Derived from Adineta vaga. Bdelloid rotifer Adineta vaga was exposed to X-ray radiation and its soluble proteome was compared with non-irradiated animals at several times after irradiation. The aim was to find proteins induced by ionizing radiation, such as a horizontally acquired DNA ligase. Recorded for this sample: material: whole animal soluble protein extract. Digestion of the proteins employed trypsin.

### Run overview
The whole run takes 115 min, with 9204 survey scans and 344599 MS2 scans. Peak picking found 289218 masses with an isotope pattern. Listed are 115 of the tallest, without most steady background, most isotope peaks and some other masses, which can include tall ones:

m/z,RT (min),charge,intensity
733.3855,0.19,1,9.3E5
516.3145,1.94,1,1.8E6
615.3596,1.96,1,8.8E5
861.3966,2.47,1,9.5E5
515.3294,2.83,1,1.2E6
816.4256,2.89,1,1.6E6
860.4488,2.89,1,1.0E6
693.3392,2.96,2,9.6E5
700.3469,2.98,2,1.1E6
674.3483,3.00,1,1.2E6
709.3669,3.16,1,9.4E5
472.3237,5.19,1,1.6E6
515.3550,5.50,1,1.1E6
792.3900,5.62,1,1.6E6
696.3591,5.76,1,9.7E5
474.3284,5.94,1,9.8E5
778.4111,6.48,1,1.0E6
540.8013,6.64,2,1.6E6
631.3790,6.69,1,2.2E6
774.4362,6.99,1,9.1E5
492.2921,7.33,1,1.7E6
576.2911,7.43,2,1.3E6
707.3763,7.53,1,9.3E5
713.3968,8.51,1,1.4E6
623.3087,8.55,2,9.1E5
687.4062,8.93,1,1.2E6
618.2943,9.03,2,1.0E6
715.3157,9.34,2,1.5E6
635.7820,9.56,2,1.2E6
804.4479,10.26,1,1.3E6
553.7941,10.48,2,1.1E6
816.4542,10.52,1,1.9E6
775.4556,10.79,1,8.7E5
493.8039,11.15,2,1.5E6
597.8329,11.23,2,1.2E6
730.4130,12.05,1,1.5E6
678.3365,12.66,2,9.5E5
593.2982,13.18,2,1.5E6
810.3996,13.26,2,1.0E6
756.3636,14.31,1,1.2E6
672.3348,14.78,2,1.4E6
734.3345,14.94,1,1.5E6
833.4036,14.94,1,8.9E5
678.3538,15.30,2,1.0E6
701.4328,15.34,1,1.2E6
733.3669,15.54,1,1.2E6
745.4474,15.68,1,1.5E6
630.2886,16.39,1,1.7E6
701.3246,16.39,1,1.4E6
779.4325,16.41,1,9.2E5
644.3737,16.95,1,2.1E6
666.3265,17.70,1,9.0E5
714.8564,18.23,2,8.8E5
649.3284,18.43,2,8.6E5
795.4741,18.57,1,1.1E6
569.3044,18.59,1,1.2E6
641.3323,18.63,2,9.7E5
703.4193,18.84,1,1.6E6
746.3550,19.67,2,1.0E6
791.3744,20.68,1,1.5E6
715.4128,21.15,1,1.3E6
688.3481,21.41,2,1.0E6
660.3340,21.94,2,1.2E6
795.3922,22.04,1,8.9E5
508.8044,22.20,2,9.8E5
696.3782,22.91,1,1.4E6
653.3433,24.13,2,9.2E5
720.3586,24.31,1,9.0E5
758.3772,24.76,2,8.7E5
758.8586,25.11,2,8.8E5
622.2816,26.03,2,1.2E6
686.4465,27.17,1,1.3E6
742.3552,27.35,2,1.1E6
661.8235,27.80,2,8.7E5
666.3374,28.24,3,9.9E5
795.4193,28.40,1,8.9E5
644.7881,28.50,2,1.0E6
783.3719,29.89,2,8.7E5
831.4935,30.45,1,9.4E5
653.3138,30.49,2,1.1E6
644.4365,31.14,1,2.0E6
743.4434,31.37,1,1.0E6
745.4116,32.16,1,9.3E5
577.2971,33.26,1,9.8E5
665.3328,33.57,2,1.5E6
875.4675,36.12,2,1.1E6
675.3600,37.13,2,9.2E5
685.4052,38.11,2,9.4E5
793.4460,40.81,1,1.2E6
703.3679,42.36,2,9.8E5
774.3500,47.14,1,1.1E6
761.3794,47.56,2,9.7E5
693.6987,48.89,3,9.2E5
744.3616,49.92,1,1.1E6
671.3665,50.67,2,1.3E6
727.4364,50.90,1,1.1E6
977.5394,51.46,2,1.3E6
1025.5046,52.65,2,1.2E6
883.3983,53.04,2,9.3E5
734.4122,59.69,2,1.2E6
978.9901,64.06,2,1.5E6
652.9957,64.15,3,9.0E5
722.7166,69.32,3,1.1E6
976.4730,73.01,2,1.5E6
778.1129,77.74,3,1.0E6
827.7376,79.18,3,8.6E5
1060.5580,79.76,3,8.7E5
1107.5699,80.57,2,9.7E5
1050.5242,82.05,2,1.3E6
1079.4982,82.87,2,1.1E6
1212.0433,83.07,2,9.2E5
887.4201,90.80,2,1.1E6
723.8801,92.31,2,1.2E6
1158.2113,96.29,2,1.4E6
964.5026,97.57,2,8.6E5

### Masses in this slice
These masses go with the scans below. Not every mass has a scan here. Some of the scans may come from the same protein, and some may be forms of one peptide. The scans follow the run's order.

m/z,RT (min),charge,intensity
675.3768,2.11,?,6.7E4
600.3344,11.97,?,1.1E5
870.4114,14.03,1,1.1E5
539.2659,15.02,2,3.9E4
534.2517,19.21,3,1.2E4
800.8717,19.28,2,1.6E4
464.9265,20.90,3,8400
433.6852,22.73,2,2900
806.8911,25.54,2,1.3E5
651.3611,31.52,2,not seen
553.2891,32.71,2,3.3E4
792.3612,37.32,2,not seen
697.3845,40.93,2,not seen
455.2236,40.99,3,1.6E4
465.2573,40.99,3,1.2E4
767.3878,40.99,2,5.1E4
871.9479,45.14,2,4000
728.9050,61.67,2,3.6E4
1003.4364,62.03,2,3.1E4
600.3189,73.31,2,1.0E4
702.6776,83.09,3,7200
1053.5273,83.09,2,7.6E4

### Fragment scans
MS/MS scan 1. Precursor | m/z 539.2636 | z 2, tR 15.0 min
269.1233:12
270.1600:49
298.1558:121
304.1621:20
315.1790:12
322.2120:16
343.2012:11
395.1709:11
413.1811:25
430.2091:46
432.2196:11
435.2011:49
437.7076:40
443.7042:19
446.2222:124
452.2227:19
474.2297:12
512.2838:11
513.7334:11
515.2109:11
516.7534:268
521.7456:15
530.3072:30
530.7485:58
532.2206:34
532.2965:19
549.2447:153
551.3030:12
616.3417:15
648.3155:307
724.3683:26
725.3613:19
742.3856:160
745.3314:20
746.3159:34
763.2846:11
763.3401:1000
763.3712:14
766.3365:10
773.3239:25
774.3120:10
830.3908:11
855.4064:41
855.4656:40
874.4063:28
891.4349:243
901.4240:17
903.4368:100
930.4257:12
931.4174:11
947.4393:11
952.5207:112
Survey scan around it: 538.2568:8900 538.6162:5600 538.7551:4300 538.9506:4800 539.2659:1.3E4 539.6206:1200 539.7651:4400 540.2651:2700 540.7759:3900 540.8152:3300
Best hit: WKDVNMER
Estimated confidence: 0.99
Peak annotations: 298.1558 b2-NH3; 304.1621 y2; 315.1790 b2; 413.1811 b3-NH3; 430.2091 b3; 435.2011 y3; 437.7076 y7-NH3²⁺; 446.2222 y7²⁺; 530.7485 precursor-NH3²⁺; 532.2206 y4-NH3; 549.2447 y4; 648.3155 y5; 745.3314 y6-H2O; 746.3159 y6-NH3; 763.3401 y6; 874.4063 y7-NH3; 891.4349 y7

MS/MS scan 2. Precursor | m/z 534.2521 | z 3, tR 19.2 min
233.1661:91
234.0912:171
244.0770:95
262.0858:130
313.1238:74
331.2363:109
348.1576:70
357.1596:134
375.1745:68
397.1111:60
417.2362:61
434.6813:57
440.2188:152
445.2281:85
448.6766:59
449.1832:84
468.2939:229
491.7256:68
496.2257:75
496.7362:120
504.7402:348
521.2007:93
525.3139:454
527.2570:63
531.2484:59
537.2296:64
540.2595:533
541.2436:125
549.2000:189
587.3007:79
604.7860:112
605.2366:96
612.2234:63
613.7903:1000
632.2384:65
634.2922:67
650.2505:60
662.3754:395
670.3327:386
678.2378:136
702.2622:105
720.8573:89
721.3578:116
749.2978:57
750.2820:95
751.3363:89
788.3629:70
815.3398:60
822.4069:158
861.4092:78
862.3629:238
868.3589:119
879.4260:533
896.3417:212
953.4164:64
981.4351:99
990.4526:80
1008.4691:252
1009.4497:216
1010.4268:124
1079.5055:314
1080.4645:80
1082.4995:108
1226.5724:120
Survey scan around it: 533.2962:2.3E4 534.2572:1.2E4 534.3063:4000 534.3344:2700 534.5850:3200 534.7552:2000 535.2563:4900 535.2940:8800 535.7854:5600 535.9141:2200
Best hit: C(+57.02)TIFAEGC(+57.02)HGHLAK
Estimated confidence: 0.99
Peak annotations: 234.0912 a2; 244.0770 b2-H2O; 262.0858 b2; 331.2363 y3; 348.1576 int(FAE); 357.1596 b3-H2O; 375.1745 b3; 440.2188 y8²⁺; 445.2281 int(HGHL); 468.2939 y4; 496.2257 y9-NH3²⁺; 504.7402 y9²⁺; 525.3139 y5; 531.2484 y10-H2O²⁺; 540.2595 y10²⁺; 604.7860 y11-H2O²⁺; 613.7903 y11²⁺; 662.3754 y6; 670.3327 y12²⁺; 720.8573 y13²⁺; 721.3578 y13²⁺ 13C; 822.4069 y7; 879.4260 y8; 990.4526 y9-H2O; 1008.4691 y9; 1079.5055 y10; 1226.5724 y11

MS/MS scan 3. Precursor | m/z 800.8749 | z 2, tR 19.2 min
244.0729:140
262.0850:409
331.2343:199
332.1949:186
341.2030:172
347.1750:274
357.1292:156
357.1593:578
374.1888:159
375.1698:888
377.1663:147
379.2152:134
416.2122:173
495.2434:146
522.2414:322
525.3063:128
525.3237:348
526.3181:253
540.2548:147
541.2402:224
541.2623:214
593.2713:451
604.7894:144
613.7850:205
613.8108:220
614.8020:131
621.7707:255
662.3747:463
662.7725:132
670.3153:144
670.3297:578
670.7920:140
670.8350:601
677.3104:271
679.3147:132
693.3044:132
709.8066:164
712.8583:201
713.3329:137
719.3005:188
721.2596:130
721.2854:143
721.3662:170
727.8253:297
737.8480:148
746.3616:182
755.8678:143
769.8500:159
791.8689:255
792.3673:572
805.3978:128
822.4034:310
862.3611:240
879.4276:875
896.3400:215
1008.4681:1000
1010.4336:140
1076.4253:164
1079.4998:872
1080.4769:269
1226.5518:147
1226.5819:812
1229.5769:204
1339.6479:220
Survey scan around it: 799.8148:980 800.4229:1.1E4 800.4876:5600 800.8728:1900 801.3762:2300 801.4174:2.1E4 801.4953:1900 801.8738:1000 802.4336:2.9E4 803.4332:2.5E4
The same neutral mass as scan 2, at another charge and at about the same time. Recurring here: that scan's y7, y8, y9, y10, y10²⁺, y11, y11²⁺ and y12²⁺.
Best hit: C(+57.02)TIFAEGC(+57.02)HGHLAK
Estimated confidence: 0.99
Peak annotations: 244.0729 b2-H2O; 262.0850 b2; 331.2343 y3; 332.1949 int(IFA); 347.1750 a3; 357.1593 b3-H2O; 375.1698 b3; 522.2414 b4; 525.3063 y5; 540.2548 y10²⁺; 593.2713 b5; 604.7894 y11-H2O²⁺; 613.7850 y11²⁺; 662.3747 y6; 670.3297 y12²⁺; 670.8350 y12²⁺ 13C; 727.8253 b13²⁺; 791.8689 precursor-H2O²⁺; 792.3673 precursor-NH3²⁺; 822.4034 y7; 879.4276 y8; 1008.4681 y9; 1076.4253 b9; 1079.4998 y10; 1226.5819 y11; 1339.6479 y12

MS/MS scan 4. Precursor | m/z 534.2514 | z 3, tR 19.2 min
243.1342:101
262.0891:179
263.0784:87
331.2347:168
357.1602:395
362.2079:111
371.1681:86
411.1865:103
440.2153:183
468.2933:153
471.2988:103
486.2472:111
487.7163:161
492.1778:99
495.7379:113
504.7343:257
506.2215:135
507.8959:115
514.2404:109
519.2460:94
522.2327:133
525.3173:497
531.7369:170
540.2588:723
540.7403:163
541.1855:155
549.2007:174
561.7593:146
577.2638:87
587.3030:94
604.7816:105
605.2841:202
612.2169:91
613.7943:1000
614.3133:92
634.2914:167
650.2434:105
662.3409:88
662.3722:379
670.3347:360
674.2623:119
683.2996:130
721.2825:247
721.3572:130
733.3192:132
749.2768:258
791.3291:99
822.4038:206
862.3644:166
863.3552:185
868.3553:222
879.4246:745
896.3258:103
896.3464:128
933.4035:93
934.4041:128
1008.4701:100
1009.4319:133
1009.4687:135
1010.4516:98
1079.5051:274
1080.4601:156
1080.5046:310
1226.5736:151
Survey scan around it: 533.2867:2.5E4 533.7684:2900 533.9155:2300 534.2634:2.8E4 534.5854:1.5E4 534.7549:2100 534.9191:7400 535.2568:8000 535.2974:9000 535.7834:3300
The same precursor as scan 2 and at about the same time. Shared peaks include that scan's y8²⁺, y9, y9²⁺, y10, y10²⁺, y11, y11²⁺ and y12²⁺.
Best hit: C(+57.02)TIFAEGC(+57.02)HGHLAK
Estimated confidence: 0.99
Peak annotations: 262.0891 b2; 331.2347 y3; 357.1602 b3-H2O; 362.2079 int(TIF); 440.2153 y8²⁺; 468.2933 y4; 492.1778 int(C(+57.02)HGH); 495.7379 y9-H2O²⁺; 504.7343 y9²⁺; 522.2327 b4; 525.3173 y5; 531.7369 y10-NH3²⁺; 540.2588 y10²⁺; 604.7816 y11-H2O²⁺; 605.2841 y11-NH3²⁺; 613.7943 y11²⁺; 662.3722 y6; 670.3347 y12²⁺; 683.2996 b12-H2O²⁺; 822.4038 y7; 879.4246 y8; 1008.4701 y9; 1079.5051 y10; 1080.5046 y10 13C; 1226.5736 y11

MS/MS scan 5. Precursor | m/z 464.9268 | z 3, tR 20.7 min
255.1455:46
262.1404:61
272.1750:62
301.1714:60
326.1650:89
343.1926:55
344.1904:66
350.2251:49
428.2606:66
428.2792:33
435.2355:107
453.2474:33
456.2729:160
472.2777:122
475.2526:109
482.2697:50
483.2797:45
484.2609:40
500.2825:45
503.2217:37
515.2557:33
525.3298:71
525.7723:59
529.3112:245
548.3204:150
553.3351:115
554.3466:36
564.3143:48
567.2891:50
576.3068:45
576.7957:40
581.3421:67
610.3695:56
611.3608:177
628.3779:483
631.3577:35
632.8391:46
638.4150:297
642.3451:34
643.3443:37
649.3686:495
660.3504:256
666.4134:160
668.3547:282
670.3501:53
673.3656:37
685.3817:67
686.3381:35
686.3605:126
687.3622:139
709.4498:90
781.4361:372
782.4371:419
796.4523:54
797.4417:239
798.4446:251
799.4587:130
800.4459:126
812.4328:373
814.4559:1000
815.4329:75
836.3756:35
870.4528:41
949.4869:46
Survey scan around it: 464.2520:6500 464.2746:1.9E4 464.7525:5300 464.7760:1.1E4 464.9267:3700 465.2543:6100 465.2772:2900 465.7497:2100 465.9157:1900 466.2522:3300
Best hit: KITTHYTIYPR
Estimated confidence: 0.99
Peak annotations: 255.1455 y2-NH3; 272.1750 y2; 435.2355 y3; 453.2474 int(ITTH); 475.2526 y7²⁺; 525.7723 y8²⁺; 548.3204 y4; 564.3143 b5-NH3; 567.2891 y9-H2O²⁺; 581.3421 b5; 631.3577 y5-H2O; 632.8391 y10²⁺; 649.3686 y5; 812.4328 y6; 949.4869 y7

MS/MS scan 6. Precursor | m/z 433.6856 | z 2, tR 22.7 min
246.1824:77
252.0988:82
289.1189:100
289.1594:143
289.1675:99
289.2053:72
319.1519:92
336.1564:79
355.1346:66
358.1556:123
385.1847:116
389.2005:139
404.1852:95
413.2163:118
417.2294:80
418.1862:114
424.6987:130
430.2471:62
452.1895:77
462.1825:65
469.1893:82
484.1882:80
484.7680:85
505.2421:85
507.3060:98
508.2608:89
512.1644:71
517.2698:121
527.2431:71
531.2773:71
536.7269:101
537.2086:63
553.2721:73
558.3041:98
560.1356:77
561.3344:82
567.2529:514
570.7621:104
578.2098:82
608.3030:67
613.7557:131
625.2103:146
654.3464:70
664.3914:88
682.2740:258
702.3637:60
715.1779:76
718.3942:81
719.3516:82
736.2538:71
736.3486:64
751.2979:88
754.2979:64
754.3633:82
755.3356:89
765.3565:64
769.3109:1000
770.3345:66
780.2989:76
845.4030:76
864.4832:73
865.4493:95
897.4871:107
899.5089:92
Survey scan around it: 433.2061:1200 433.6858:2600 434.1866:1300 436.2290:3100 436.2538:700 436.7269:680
Best hit: PSDYDNR
Estimated confidence: 0.99
Peak annotations: 289.1594 y2; 404.1852 y3; 567.2529 y4; 578.2098 b5; 682.2740 y5; 751.2979 y6-H2O; 769.3109 y6

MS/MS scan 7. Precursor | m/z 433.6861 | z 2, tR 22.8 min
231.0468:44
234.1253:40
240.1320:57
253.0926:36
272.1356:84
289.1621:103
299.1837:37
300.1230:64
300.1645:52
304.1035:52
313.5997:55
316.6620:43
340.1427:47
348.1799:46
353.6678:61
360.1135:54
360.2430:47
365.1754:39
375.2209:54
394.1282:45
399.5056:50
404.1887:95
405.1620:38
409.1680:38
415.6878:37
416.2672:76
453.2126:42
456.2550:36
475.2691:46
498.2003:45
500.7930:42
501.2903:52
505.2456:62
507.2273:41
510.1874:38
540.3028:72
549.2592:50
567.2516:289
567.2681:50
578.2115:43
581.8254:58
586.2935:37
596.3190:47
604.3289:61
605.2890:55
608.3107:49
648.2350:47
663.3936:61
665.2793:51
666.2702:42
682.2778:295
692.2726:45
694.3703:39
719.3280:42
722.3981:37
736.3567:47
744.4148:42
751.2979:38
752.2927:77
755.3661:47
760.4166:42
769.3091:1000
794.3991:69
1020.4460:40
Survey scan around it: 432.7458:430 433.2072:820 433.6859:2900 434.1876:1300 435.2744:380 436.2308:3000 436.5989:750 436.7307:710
The same precursor as scan 6 and at about the same time. The peaks in common include that scan's b5, y2, y3, y4, y5 and y6.
Best hit: PSDYDNR
Estimated confidence: 0.99
Peak annotations: 272.1356 y2-NH3; 289.1621 y2; 300.1230 b3; 404.1887 y3; 567.2516 y4; 578.2115 b5; 682.2778 y5; 751.2979 y6-H2O; 769.3091 y6

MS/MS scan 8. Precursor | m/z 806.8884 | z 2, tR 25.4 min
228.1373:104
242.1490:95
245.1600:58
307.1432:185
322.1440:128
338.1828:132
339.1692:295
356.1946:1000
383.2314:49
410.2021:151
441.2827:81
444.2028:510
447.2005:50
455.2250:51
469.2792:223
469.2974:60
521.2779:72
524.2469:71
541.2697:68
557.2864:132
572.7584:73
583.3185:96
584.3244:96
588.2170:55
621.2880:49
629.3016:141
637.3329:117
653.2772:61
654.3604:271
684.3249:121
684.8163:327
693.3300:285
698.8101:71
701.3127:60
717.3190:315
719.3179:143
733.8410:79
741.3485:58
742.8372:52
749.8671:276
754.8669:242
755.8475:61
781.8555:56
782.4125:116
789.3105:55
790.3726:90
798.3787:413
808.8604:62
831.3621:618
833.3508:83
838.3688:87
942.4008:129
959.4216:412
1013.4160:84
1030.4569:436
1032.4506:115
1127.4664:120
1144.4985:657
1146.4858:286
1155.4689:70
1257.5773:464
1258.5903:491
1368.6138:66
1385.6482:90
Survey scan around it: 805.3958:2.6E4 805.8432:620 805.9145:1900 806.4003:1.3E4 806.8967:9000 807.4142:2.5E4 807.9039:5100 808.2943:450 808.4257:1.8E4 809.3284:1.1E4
Best hit: NLQINAQNC(+57.02)IHC(+57.02)K
Estimated confidence: 0.99
Peak annotations: 228.1373 b2; 242.1490 int(LQ); 307.1432 y2; 338.1828 b3-H2O; 339.1692 b3-NH3; 356.1946 b3; 441.2827 a4; 444.2028 y3; 469.2792 b4; 557.2864 y4; 572.7584 y9²⁺; 583.3185 b5; 629.3016 y10²⁺; 637.3329 b6-NH3; 654.3604 b6; 684.8163 y11-NH3²⁺; 693.3300 y11²⁺; 717.3190 y5; 733.8410 b12²⁺; 741.3485 y12-NH3²⁺; 749.8671 y12²⁺; 782.4125 b7; 798.3787 precursor-NH3²⁺; 831.3621 y6; 942.4008 y7-NH3; 959.4216 y7; 1013.4160 y8-NH3; 1030.4569 y8; 1127.4664 y9-NH3; 1144.4985 y9; 1257.5773 y10; 1258.5903 y10 13C; 1368.6138 y11-NH3; 1385.6482 y11

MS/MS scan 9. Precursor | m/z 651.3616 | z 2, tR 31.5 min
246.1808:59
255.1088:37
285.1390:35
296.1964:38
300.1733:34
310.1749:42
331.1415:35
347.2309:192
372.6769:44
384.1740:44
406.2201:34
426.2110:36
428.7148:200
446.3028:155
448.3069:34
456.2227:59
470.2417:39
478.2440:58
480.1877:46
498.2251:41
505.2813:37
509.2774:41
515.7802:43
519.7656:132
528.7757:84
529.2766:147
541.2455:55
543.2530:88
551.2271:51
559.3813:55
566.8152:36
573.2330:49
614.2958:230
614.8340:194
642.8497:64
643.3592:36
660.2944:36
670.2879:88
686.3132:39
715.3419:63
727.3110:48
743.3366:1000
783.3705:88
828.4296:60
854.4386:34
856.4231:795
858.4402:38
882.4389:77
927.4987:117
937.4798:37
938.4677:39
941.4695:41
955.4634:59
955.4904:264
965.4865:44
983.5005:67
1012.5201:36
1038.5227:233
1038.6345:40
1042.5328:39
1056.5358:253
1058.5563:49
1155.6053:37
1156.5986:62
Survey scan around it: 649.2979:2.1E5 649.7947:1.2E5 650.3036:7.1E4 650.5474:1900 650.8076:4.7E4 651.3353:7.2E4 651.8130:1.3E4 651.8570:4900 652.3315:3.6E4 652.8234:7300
Best hit: SC(+57.02)PVVAELVSIK
Estimated confidence: 0.45
Peak annotations: 296.1964 int(PVV); 347.2309 y3; 446.3028 y4; 543.2530 b5; 559.3813 y5; 614.2958 b6; 642.8497 precursor-NH3²⁺; 715.3419 a7; 743.3366 b7; 828.4296 a8; 856.4231 b8; 927.4987 a9; 937.4798 b9-H2O; 955.4904 b9; 1042.5328 b10; 1155.6053 b11

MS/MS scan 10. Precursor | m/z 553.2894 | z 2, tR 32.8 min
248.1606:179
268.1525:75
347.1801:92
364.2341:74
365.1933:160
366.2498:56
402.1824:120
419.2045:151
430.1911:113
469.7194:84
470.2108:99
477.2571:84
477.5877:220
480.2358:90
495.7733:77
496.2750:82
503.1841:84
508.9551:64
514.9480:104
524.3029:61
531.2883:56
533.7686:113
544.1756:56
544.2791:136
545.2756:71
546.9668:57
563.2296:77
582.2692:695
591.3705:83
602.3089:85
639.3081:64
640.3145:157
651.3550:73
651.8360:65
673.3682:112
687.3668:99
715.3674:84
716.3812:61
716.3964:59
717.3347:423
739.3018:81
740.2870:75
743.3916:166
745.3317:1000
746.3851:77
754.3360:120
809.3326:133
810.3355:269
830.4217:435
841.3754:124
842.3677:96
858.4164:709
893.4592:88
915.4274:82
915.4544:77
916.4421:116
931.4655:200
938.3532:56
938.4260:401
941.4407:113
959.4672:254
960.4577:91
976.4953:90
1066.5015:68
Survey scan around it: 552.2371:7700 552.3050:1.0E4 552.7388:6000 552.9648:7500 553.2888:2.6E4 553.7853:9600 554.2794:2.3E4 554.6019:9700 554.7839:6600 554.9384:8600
Best hit: DRFYYLTK
Estimated confidence: 0.98
Peak annotations: 248.1606 y2; 402.1824 b3-NH3; 419.2045 b3; 480.2358 b7²⁺; 495.7733 y7²⁺; 496.2750 y7²⁺ 13C; 524.3029 y4; 544.2791 precursor-H2O²⁺; 582.2692 b4; 687.3668 y5; 717.3347 a5; 745.3317 b5; 830.4217 a6; 858.4164 b6; 931.4655 a7; 959.4672 b7
Probably mixed in: NLHIIKPSDSDYVR, 3+, precursor 552.96. Ions: 365.1933 b3; 639.3081 y5; 754.3360 y6; 841.3754 y7; 938.4260 y8

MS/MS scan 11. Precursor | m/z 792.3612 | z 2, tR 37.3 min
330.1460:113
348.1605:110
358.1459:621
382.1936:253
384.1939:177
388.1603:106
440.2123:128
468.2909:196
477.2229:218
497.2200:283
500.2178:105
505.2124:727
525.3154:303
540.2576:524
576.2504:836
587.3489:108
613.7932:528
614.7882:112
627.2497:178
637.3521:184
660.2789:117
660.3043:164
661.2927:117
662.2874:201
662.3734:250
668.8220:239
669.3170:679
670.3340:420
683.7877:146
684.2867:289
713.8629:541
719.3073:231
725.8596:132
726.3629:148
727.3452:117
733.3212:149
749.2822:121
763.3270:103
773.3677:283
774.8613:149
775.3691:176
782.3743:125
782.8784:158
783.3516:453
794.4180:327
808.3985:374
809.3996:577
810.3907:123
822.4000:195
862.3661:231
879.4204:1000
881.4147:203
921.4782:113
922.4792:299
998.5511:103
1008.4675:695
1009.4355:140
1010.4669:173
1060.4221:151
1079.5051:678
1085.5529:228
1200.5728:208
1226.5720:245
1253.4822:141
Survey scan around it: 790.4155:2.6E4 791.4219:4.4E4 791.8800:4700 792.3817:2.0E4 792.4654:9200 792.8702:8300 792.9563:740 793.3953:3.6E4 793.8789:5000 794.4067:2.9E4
Relative to scan 4, this peptide measures about 17.02 Da lighter. Shared peaks include that scan's y8, y8²⁺, y9, y10, y10²⁺, y11, y11²⁺ and y12²⁺. Shifted by that mass: scan 4's b4 to 505.2124.
Best hit: C(+39.99)TIFAEGC(+57.02)HGHLAK
Estimated confidence: 0.75
Peak annotations: 330.1460 a3; 358.1459 b3; 440.2123 y8²⁺; 468.2909 y4; 505.2124 b4; 525.3154 y5; 540.2576 y10²⁺; 576.2504 b5; 613.7932 y11²⁺; 627.2497 b11²⁺; 662.3734 y6; 670.3340 y12²⁺; 683.7877 b12²⁺; 719.3073 b13²⁺; 783.3516 precursor-H2O²⁺; 822.4000 y7; 879.4204 y8; 1008.4675 y9; 1079.5051 y10; 1226.5720 y11; 1253.4822 b11

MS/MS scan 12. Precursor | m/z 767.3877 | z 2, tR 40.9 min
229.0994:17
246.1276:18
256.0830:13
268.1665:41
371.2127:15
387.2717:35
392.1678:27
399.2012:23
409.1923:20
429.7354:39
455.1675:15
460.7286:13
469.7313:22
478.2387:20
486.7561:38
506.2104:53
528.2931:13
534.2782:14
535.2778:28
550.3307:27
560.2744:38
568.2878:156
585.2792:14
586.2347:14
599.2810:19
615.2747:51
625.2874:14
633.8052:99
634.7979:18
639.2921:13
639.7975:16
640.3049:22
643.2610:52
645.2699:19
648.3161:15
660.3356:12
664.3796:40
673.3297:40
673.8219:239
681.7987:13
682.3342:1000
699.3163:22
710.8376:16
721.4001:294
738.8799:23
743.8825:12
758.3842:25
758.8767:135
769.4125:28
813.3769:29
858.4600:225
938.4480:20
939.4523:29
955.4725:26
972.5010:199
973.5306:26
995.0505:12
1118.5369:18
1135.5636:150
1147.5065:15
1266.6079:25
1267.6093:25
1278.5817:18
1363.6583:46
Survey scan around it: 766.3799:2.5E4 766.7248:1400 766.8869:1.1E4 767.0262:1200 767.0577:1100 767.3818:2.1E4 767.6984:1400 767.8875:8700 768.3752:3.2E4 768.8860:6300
Best hit: GLPMYNHGNYLVR
Estimated confidence: 0.99
Peak annotations: 229.0994 int(PM); 268.1665 b3; 371.2127 a4; 387.2717 y3; 392.1678 int(PMY); 399.2012 b4; 429.7354 y7²⁺; 478.2387 y8-NH3²⁺; 486.7561 y8²⁺; 506.2104 int(PMYN); 550.3307 y4; 568.2878 y9²⁺; 625.2874 y10-NH3²⁺; 633.8052 y10²⁺; 664.3796 y5; 673.8219 y11-NH3²⁺; 682.3342 y11²⁺; 721.4001 y6; 738.8799 y12²⁺; 758.3842 precursor-H2O²⁺; 758.8767 precursor-NH3²⁺; 813.3769 b7; 858.4600 y7; 955.4725 y8-NH3; 972.5010 y8; 1118.5369 y9-NH3; 1135.5636 y9; 1147.5065 b10; 1266.6079 y10; 1267.6093 y10 13C; 1363.6583 y11

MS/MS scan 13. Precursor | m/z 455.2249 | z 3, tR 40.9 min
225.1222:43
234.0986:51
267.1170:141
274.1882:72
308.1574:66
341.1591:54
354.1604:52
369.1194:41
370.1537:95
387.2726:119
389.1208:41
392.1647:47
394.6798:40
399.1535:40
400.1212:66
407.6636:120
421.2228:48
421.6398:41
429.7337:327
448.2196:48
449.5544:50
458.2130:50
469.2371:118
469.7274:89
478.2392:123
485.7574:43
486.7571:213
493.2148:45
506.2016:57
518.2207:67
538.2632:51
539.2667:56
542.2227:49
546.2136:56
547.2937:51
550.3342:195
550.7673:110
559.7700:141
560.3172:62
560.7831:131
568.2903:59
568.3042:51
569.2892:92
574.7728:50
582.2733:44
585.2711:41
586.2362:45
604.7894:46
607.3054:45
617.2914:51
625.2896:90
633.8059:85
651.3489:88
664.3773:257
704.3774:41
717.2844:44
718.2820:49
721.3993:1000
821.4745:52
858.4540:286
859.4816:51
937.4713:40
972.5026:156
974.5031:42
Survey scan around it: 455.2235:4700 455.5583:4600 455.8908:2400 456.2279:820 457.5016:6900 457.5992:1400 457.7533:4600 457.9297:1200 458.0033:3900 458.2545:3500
Against scan 12, the neutral mass is about 170.11 Da lighter. The two peak together, so the shorter may have broken off the longer in the ion source. The peaks in common include scan 12's y5, y6, y7, y7²⁺, y8, y8²⁺, y9²⁺ and y10²⁺.
Best hit: PMYNHGNYLVR
Estimated confidence: 0.99
Peak annotations: 274.1882 y2; 387.2726 y3; 392.1647 b3; 399.1535 b7-NH3²⁺; 407.6636 b7²⁺; 421.2228 y7-NH3²⁺; 429.7337 y7²⁺; 448.2196 int(GNYL); 449.5544 precursor-NH3³⁺; 478.2392 y8-NH3²⁺; 486.7571 y8²⁺; 506.2016 b4; 546.2136 int(MYNH); 550.3342 y4; 559.7700 y9-NH3²⁺; 568.2903 y9²⁺; 625.2896 y10-NH3²⁺; 633.8059 y10²⁺; 664.3773 y5; 704.3774 y6-NH3; 721.3993 y6; 858.4540 y7; 972.5026 y8

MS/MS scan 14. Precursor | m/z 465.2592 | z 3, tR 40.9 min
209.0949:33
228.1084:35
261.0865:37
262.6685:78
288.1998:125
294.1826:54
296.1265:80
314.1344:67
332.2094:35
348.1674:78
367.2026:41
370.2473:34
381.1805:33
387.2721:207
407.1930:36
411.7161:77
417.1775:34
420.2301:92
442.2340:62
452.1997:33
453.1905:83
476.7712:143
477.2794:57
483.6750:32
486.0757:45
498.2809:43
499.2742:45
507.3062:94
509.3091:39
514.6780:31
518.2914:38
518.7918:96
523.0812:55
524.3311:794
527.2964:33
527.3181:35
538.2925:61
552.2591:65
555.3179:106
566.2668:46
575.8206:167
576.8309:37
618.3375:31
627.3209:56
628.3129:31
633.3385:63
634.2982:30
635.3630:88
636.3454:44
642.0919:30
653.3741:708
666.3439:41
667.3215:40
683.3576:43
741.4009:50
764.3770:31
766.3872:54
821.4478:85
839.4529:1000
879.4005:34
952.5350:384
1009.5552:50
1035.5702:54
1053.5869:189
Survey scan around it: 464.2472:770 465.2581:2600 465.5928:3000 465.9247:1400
Best hit: KDPTLWEHVLR
Estimated confidence: 0.75
Peak annotations: 262.6685 y4²⁺; 288.1998 y2; 296.1265 int(DPT-H2O); 314.1344 int(DPT); 370.2473 y3-NH3; 387.2721 y3; 411.7161 y6-NH3²⁺; 420.2301 y6²⁺; 442.2340 b4; 453.1905 int(WEH); 476.7712 y7²⁺; 507.3062 y4-NH3; 518.2914 y8-H2O²⁺; 518.7918 y8-NH3²⁺; 524.3311 y4; 527.2964 y8²⁺; 527.3181 a5; 538.2925 b5-NH3; 552.2591 int(WEHV); 555.3179 b5; 575.8206 y9²⁺; 633.3385 y10²⁺; 635.3630 y5-H2O; 636.3454 y5-NH3; 653.3741 y5; 741.4009 b6; 764.3770 int(PTLWEH); 821.4478 y6-H2O; 839.4529 y6; 952.5350 y7; 1035.5702 y8-H2O; 1053.5869 y8

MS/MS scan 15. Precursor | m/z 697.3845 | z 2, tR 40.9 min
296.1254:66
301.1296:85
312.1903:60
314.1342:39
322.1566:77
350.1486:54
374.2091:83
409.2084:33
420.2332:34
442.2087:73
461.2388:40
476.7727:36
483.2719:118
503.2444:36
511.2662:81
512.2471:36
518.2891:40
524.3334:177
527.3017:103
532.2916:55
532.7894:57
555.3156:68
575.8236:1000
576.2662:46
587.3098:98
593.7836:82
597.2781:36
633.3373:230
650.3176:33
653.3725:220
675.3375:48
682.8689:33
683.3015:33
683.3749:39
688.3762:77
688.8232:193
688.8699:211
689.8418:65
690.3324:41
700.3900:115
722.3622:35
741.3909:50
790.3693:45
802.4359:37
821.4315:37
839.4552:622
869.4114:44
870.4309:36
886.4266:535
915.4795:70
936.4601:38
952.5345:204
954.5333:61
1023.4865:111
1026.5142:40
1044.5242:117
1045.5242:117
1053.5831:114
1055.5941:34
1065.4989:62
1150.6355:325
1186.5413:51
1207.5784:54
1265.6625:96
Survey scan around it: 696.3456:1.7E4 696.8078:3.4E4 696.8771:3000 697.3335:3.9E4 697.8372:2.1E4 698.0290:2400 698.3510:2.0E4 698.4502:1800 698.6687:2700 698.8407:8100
Best hit: KDPTLWEHVLR
Estimated confidence: 0.75
Peak annotations: 296.1254 int(DPT-H2O); 312.1903 int(PTL); 314.1342 int(DPT); 420.2332 y6²⁺; 476.7727 y7²⁺; 518.2891 y8-H2O²⁺; 524.3334 y4; 527.3017 y8²⁺; 555.3156 b5; 575.8236 y9²⁺; 633.3373 y10²⁺; 653.3725 y5; 688.3762 precursor-H2O²⁺; 688.8699 precursor-NH3²⁺; 741.3909 b6; 821.4315 y6-H2O; 839.4552 y6; 870.4309 b7; 952.5345 y7; 1053.5831 y8; 1150.6355 y9; 1265.6625 y10

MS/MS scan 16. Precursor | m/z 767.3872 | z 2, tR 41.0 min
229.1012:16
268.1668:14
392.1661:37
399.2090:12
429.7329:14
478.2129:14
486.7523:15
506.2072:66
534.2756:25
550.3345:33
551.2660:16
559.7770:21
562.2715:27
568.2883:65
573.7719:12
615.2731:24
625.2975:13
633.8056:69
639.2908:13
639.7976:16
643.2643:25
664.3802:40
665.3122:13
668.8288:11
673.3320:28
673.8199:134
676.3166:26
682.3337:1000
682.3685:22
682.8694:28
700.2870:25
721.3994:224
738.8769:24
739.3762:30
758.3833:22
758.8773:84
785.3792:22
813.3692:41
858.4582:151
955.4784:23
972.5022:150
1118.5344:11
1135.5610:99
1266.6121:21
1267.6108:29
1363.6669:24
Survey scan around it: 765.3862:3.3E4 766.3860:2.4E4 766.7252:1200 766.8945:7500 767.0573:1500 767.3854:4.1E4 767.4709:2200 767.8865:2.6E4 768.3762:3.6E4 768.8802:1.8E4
The same precursor as scan 12 and at about the same time. Recurring here: scan 12's y8²⁺, y9, y9²⁺, y10, y10²⁺, y11, y11²⁺ and y12²⁺.
Best hit: GLPMYNHGNYLVR
Estimated confidence: 0.99
Peak annotations: 229.1012 int(PM); 268.1668 b3; 392.1661 int(PMY); 399.2090 b4; 429.7329 y7²⁺; 486.7523 y8²⁺; 506.2072 int(PMYN); 534.2756 a5; 550.3345 y4; 559.7770 y9-NH3²⁺; 562.2715 b5; 568.2883 y9²⁺; 625.2975 y10-NH3²⁺; 633.8056 y10²⁺; 643.2643 int(PMYNH); 664.3802 y5; 673.8199 y11-NH3²⁺; 676.3166 b6; 682.3337 y11²⁺; 700.2870 int(PMYNHG); 721.3994 y6; 738.8769 y12²⁺; 739.3762 y12²⁺ 13C; 758.3833 precursor-H2O²⁺; 758.8773 precursor-NH3²⁺; 785.3792 a7; 813.3692 b7; 858.4582 y7; 955.4784 y8-NH3; 972.5022 y8; 1118.5344 y9-NH3; 1135.5610 y9; 1266.6121 y10; 1267.6108 y10 13C; 1363.6669 y11

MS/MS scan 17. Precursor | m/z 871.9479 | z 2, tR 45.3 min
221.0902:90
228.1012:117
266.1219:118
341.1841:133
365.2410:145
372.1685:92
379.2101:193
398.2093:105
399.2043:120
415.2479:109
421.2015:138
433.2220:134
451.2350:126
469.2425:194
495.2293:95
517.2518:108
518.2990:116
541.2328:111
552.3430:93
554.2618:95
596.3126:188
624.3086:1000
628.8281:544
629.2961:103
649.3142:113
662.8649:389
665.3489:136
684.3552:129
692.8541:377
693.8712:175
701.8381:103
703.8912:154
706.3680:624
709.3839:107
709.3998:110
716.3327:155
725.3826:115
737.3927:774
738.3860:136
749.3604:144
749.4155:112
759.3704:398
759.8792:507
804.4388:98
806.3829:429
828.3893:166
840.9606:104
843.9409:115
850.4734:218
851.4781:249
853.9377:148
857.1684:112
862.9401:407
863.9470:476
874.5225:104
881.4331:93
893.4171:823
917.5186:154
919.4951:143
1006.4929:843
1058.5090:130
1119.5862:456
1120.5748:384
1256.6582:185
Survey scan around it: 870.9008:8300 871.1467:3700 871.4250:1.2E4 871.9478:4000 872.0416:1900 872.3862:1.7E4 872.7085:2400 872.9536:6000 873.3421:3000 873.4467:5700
Best hit: GSTIGAHILSGAC(+57.02)IETR
Estimated confidence: 0.99
Peak annotations: 228.1012 b3-H2O; 341.1841 b4-H2O; 379.2101 int(IGAH); 398.2093 b5-H2O; 469.2425 b6-H2O; 518.2990 y4; 596.3126 a7; 624.3086 b7; 628.8281 y11²⁺; 692.8541 y13²⁺; 709.3998 a8; 737.3927 b8; 749.3604 y6; 806.3829 y7; 850.4734 b9; 862.9401 precursor-H2O²⁺; 893.4171 y8; 919.4951 b10-H2O; 1006.4929 y9; 1119.5862 y10; 1256.6582 y11

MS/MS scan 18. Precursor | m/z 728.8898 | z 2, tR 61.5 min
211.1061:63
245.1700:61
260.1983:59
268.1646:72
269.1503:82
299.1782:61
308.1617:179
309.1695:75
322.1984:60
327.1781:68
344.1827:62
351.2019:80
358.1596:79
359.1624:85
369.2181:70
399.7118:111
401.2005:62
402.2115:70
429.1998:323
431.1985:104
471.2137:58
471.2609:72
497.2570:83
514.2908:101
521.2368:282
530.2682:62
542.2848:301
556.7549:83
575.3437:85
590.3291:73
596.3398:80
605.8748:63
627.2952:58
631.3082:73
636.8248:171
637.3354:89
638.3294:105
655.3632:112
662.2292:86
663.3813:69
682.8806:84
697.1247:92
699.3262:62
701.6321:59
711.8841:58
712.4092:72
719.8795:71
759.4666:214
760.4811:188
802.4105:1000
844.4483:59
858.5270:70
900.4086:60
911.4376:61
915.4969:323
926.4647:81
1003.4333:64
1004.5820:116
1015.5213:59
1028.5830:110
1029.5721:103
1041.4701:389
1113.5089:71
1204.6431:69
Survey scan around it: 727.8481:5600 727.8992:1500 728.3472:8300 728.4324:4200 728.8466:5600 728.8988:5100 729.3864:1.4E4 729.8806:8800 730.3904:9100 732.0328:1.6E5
Best hit: ALDELIPDWKEK
Estimated confidence: 0.90
Peak annotations: 358.1596 int(LDE); 429.1998 b4; 514.2908 a5; 542.2848 b5; 590.3291 y4; 636.8248 y10²⁺; 655.3632 b6; 719.8795 precursor-H2O²⁺; 802.4105 y6; 915.4969 y7; 1028.5830 y8

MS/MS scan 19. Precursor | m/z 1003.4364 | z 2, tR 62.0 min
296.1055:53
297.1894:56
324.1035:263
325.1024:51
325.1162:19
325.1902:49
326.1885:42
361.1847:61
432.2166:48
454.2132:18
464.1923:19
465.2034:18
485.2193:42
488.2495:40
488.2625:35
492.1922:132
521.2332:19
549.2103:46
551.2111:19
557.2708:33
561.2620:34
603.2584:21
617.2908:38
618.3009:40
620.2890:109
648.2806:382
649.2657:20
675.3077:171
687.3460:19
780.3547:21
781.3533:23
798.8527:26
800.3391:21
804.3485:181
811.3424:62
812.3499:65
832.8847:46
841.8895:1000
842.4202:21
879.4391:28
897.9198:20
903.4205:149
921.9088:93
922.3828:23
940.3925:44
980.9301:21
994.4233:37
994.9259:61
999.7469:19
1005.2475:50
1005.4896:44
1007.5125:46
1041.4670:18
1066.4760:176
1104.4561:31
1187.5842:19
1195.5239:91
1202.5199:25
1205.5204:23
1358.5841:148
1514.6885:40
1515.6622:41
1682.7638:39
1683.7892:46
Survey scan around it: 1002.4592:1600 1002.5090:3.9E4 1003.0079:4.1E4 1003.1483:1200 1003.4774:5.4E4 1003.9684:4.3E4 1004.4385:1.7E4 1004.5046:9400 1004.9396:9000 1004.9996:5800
Best hit: unknown

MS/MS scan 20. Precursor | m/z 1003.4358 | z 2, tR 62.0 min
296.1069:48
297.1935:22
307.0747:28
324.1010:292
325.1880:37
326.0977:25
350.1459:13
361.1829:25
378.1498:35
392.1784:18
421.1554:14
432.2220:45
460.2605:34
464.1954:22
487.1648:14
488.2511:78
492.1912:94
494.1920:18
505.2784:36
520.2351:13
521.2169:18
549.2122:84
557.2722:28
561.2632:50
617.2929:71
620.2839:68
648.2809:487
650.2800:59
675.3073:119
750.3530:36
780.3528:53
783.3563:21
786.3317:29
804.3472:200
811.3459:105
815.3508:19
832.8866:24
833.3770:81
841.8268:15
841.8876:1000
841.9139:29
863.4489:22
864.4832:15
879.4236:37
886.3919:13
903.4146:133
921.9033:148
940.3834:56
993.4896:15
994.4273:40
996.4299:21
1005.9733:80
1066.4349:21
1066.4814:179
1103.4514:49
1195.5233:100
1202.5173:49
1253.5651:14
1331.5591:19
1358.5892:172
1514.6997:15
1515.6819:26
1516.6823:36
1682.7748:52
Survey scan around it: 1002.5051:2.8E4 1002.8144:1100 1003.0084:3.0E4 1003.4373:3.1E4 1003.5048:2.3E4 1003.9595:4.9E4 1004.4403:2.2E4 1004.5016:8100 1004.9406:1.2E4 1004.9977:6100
Best hit: no confident match

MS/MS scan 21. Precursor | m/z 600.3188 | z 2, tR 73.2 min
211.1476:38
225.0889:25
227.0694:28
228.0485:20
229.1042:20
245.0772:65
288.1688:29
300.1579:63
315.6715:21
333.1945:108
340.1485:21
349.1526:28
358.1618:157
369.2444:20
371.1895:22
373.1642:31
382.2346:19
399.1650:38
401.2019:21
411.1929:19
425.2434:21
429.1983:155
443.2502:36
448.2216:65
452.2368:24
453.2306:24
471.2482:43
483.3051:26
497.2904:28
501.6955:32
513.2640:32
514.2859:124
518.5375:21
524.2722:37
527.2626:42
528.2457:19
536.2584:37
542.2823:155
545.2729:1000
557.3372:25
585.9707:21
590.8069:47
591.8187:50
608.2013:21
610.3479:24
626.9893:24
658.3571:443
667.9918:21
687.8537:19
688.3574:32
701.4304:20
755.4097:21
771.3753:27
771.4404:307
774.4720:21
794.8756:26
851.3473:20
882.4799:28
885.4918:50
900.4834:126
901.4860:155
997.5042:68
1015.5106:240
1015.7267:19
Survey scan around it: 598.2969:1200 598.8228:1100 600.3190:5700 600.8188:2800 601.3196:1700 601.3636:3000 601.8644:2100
Relative to scan 18, the neutral mass is about 257.14 Da lighter. Shared peaks include scan 18's b4 and b5. Moved by the same mass: scan 18's y4 to 333.1945 (y2 here), y6 to 545.2729 (y4 here), y7 to 658.3571 (y5 here), y8 to 771.4404 (y6 here).
Best hit: ALDELIPDWK
Estimated confidence: 0.99
Peak annotations: 245.0772 int(DE); 300.1579 b3; 333.1945 y2; 340.1485 int(LDE-H2O); 358.1618 int(LDE); 399.1650 int(PDW); 401.2019 a4; 429.1983 b4; 448.2216 y3; 471.2482 int(LDEL); 514.2859 a5; 524.2722 b5-H2O; 527.2626 y4-H2O; 528.2457 y4-NH3; 542.2823 b5; 545.2729 y4; 658.3571 y5; 771.4404 y6; 882.4799 y7-H2O; 900.4834 y7; 997.5042 y8-H2O; 1015.5106 y8

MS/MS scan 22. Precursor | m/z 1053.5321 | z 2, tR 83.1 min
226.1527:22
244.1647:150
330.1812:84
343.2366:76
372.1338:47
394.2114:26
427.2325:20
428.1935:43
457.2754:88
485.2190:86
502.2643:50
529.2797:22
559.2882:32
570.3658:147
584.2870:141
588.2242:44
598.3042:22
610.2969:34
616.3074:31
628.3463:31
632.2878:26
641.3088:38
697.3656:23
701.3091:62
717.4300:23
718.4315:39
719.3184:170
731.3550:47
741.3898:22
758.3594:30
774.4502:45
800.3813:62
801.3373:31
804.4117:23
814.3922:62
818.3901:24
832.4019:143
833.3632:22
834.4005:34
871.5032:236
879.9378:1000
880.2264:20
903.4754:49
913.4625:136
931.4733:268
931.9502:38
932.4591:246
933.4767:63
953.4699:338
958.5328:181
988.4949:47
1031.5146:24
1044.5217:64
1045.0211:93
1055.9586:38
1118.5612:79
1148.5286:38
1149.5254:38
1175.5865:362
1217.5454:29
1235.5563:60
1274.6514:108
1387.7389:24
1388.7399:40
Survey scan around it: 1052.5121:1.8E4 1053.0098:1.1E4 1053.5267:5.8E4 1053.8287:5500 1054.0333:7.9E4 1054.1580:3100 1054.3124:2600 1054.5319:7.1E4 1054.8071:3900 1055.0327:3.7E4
Best hit: LSFPGGC(+57.02)LVGC(+57.02)SPGFLNVPK
Estimated confidence: 0.99
Peak annotations: 226.1527 y2-H2O; 244.1647 y2; 330.1812 b3-H2O; 343.2366 y3; 372.1338 int(PGGC(+57.02)); 427.2325 b4-H2O; 457.2754 y4; 485.2190 int(PGGC(+57.02)L); 502.2643 b5; 529.2797 int(PGFLN); 559.2882 b6; 570.3658 y5; 584.2870 int(PGGC(+57.02)LV); 628.3463 int(PGFLNV); 701.3091 b7-H2O; 717.4300 y6; 719.3184 b7; 774.4502 y7; 804.4117 a8; 814.3922 b8-H2O; 832.4019 b8; 871.5032 y8; 879.9378 y17²⁺; 903.4754 a9; 913.4625 b9-H2O; 931.4733 b9; 953.4699 y18²⁺; 958.5328 y9; 988.4949 b10; 1044.5217 precursor-H2O²⁺; 1045.0211 precursor-NH3²⁺; 1118.5612 y10; 1148.5286 b11; 1149.5254 b11 13C; 1175.5865 y11; 1217.5454 b12-H2O; 1235.5563 b12; 1274.6514 y12; 1387.7389 y13; 1388.7399 y13 13C

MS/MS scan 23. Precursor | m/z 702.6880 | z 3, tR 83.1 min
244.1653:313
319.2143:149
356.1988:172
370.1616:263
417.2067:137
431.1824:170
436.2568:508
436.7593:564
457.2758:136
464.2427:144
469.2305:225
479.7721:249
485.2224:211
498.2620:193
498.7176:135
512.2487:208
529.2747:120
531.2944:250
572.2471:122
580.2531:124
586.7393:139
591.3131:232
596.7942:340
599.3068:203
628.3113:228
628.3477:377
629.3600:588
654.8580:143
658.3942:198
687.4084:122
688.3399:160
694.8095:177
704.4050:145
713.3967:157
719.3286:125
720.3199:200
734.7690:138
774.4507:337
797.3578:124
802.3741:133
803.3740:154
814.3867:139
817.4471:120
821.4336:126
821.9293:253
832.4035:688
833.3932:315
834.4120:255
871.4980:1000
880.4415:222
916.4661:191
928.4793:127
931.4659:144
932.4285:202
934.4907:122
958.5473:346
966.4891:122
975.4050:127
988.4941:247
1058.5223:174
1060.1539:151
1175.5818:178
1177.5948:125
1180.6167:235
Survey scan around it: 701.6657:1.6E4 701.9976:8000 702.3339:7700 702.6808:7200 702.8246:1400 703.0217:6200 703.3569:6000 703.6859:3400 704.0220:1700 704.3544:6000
Same neutral mass as scan 22, at another charge and at about the same time. Recurring here: scan 22's b9, b10, y2, y4, y7, y8, y9 and y11.
Best hit: LSFPGGC(+57.02)LVGC(+57.02)SPGFLNVPK
Estimated confidence: 0.90
Peak annotations: 244.1653 y2; 436.2568 y8²⁺; 436.7593 y8²⁺ 13C; 457.2758 y4; 479.7721 y9²⁺; 529.2747 int(PGFLN); 628.3477 int(PGFLNV); 719.3286 b7; 774.4507 y7; 814.3867 b8-H2O; 832.4035 b8; 871.4980 y8; 931.4659 b9; 958.5473 y9; 988.4941 b10; 1175.5818 y11

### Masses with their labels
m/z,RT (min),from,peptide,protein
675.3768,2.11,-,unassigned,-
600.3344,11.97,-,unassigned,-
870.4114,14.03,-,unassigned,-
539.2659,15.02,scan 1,WKDVNMER,Electron transfer flavoprotein-ubiquinone oxidoreductase (A0A815JVQ5)
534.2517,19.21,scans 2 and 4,C(+57.02)TIFAEGC(+57.02)HGHLAK,Electron transfer flavoprotein-ubiquinone oxidoreductase (A0A815JVQ5)
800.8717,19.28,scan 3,C(+57.02)TIFAEGC(+57.02)HGHLAK,Electron transfer flavoprotein-ubiquinone oxidoreductase (A0A815JVQ5)
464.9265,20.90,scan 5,KITTHYTIYPR,Electron transfer flavoprotein-ubiquinone oxidoreductase (A0A815JVQ5)
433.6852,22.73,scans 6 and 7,PSDYDNR,Electron transfer flavoprotein-ubiquinone oxidoreductase (A0A815JVQ5)
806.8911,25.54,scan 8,NLQINAQNC(+57.02)IHC(+57.02)K,Electron transfer flavoprotein-ubiquinone oxidoreductase (A0A815JVQ5)
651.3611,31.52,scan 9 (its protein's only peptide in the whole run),SC(+57.02)PVVAELVSIK (only a guess),"Uncharacterized protein (A0A818VPK6), if the peptide is right (rests on one peptide)"
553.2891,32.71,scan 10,DRFYYLTK,Electron transfer flavoprotein-ubiquinone oxidoreductase (A0A815JVQ5)
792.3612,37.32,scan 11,C(+39.99)TIFAEGC(+57.02)HGHLAK (uncertain),"Electron transfer flavoprotein-ubiquinone oxidoreductase (A0A815JVQ5), if the peptide is right"
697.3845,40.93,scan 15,KDPTLWEHVLR (uncertain),-
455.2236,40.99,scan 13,PMYNHGNYLVR,a variant or close relative of Electron transfer flavoprotein-ubiquinone oxidoreductase (A0A815JVQ5)
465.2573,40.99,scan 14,KDPTLWEHVLR (uncertain),-
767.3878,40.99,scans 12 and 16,GLPMYNHGNYLVR,a variant or close relative of Electron transfer flavoprotein-ubiquinone oxidoreductase (A0A815JVQ5)
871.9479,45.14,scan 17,GSTIGAHILSGAC(+57.02)IETR,Electron transfer flavoprotein-ubiquinone oxidoreductase (A0A815JVQ5)
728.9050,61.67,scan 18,ALDELIPDWKEK,Electron transfer flavoprotein-ubiquinone oxidoreductase (A0A815JVQ5)
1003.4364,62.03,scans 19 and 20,unassigned,-
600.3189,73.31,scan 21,ALDELIPDWK,Electron transfer flavoprotein-ubiquinone oxidoreductase (A0A815JVQ5)
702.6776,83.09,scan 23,LSFPGGC(+57.02)LVGC(+57.02)SPGFLNVPK,Electron transfer flavoprotein-ubiquinone oxidoreductase (A0A815JVQ5)
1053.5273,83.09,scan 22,LSFPGGC(+57.02)LVGC(+57.02)SPGFLNVPK,Electron transfer flavoprotein-ubiquinone oxidoreductase (A0A815JVQ5)

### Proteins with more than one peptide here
- Scans 1, 2, 3, 4, 5, 6, 7, 8, 10, 12, 13, 16, 17, 18, 21, 22 and 23: 12 peptides of Electron transfer flavoprotein-ubiquinone oxidoreductase (XAT740_LOCUS33415, A0A815JVQ5, Adineta ricciae) or of its close relatives. Scan 11 may belong here too.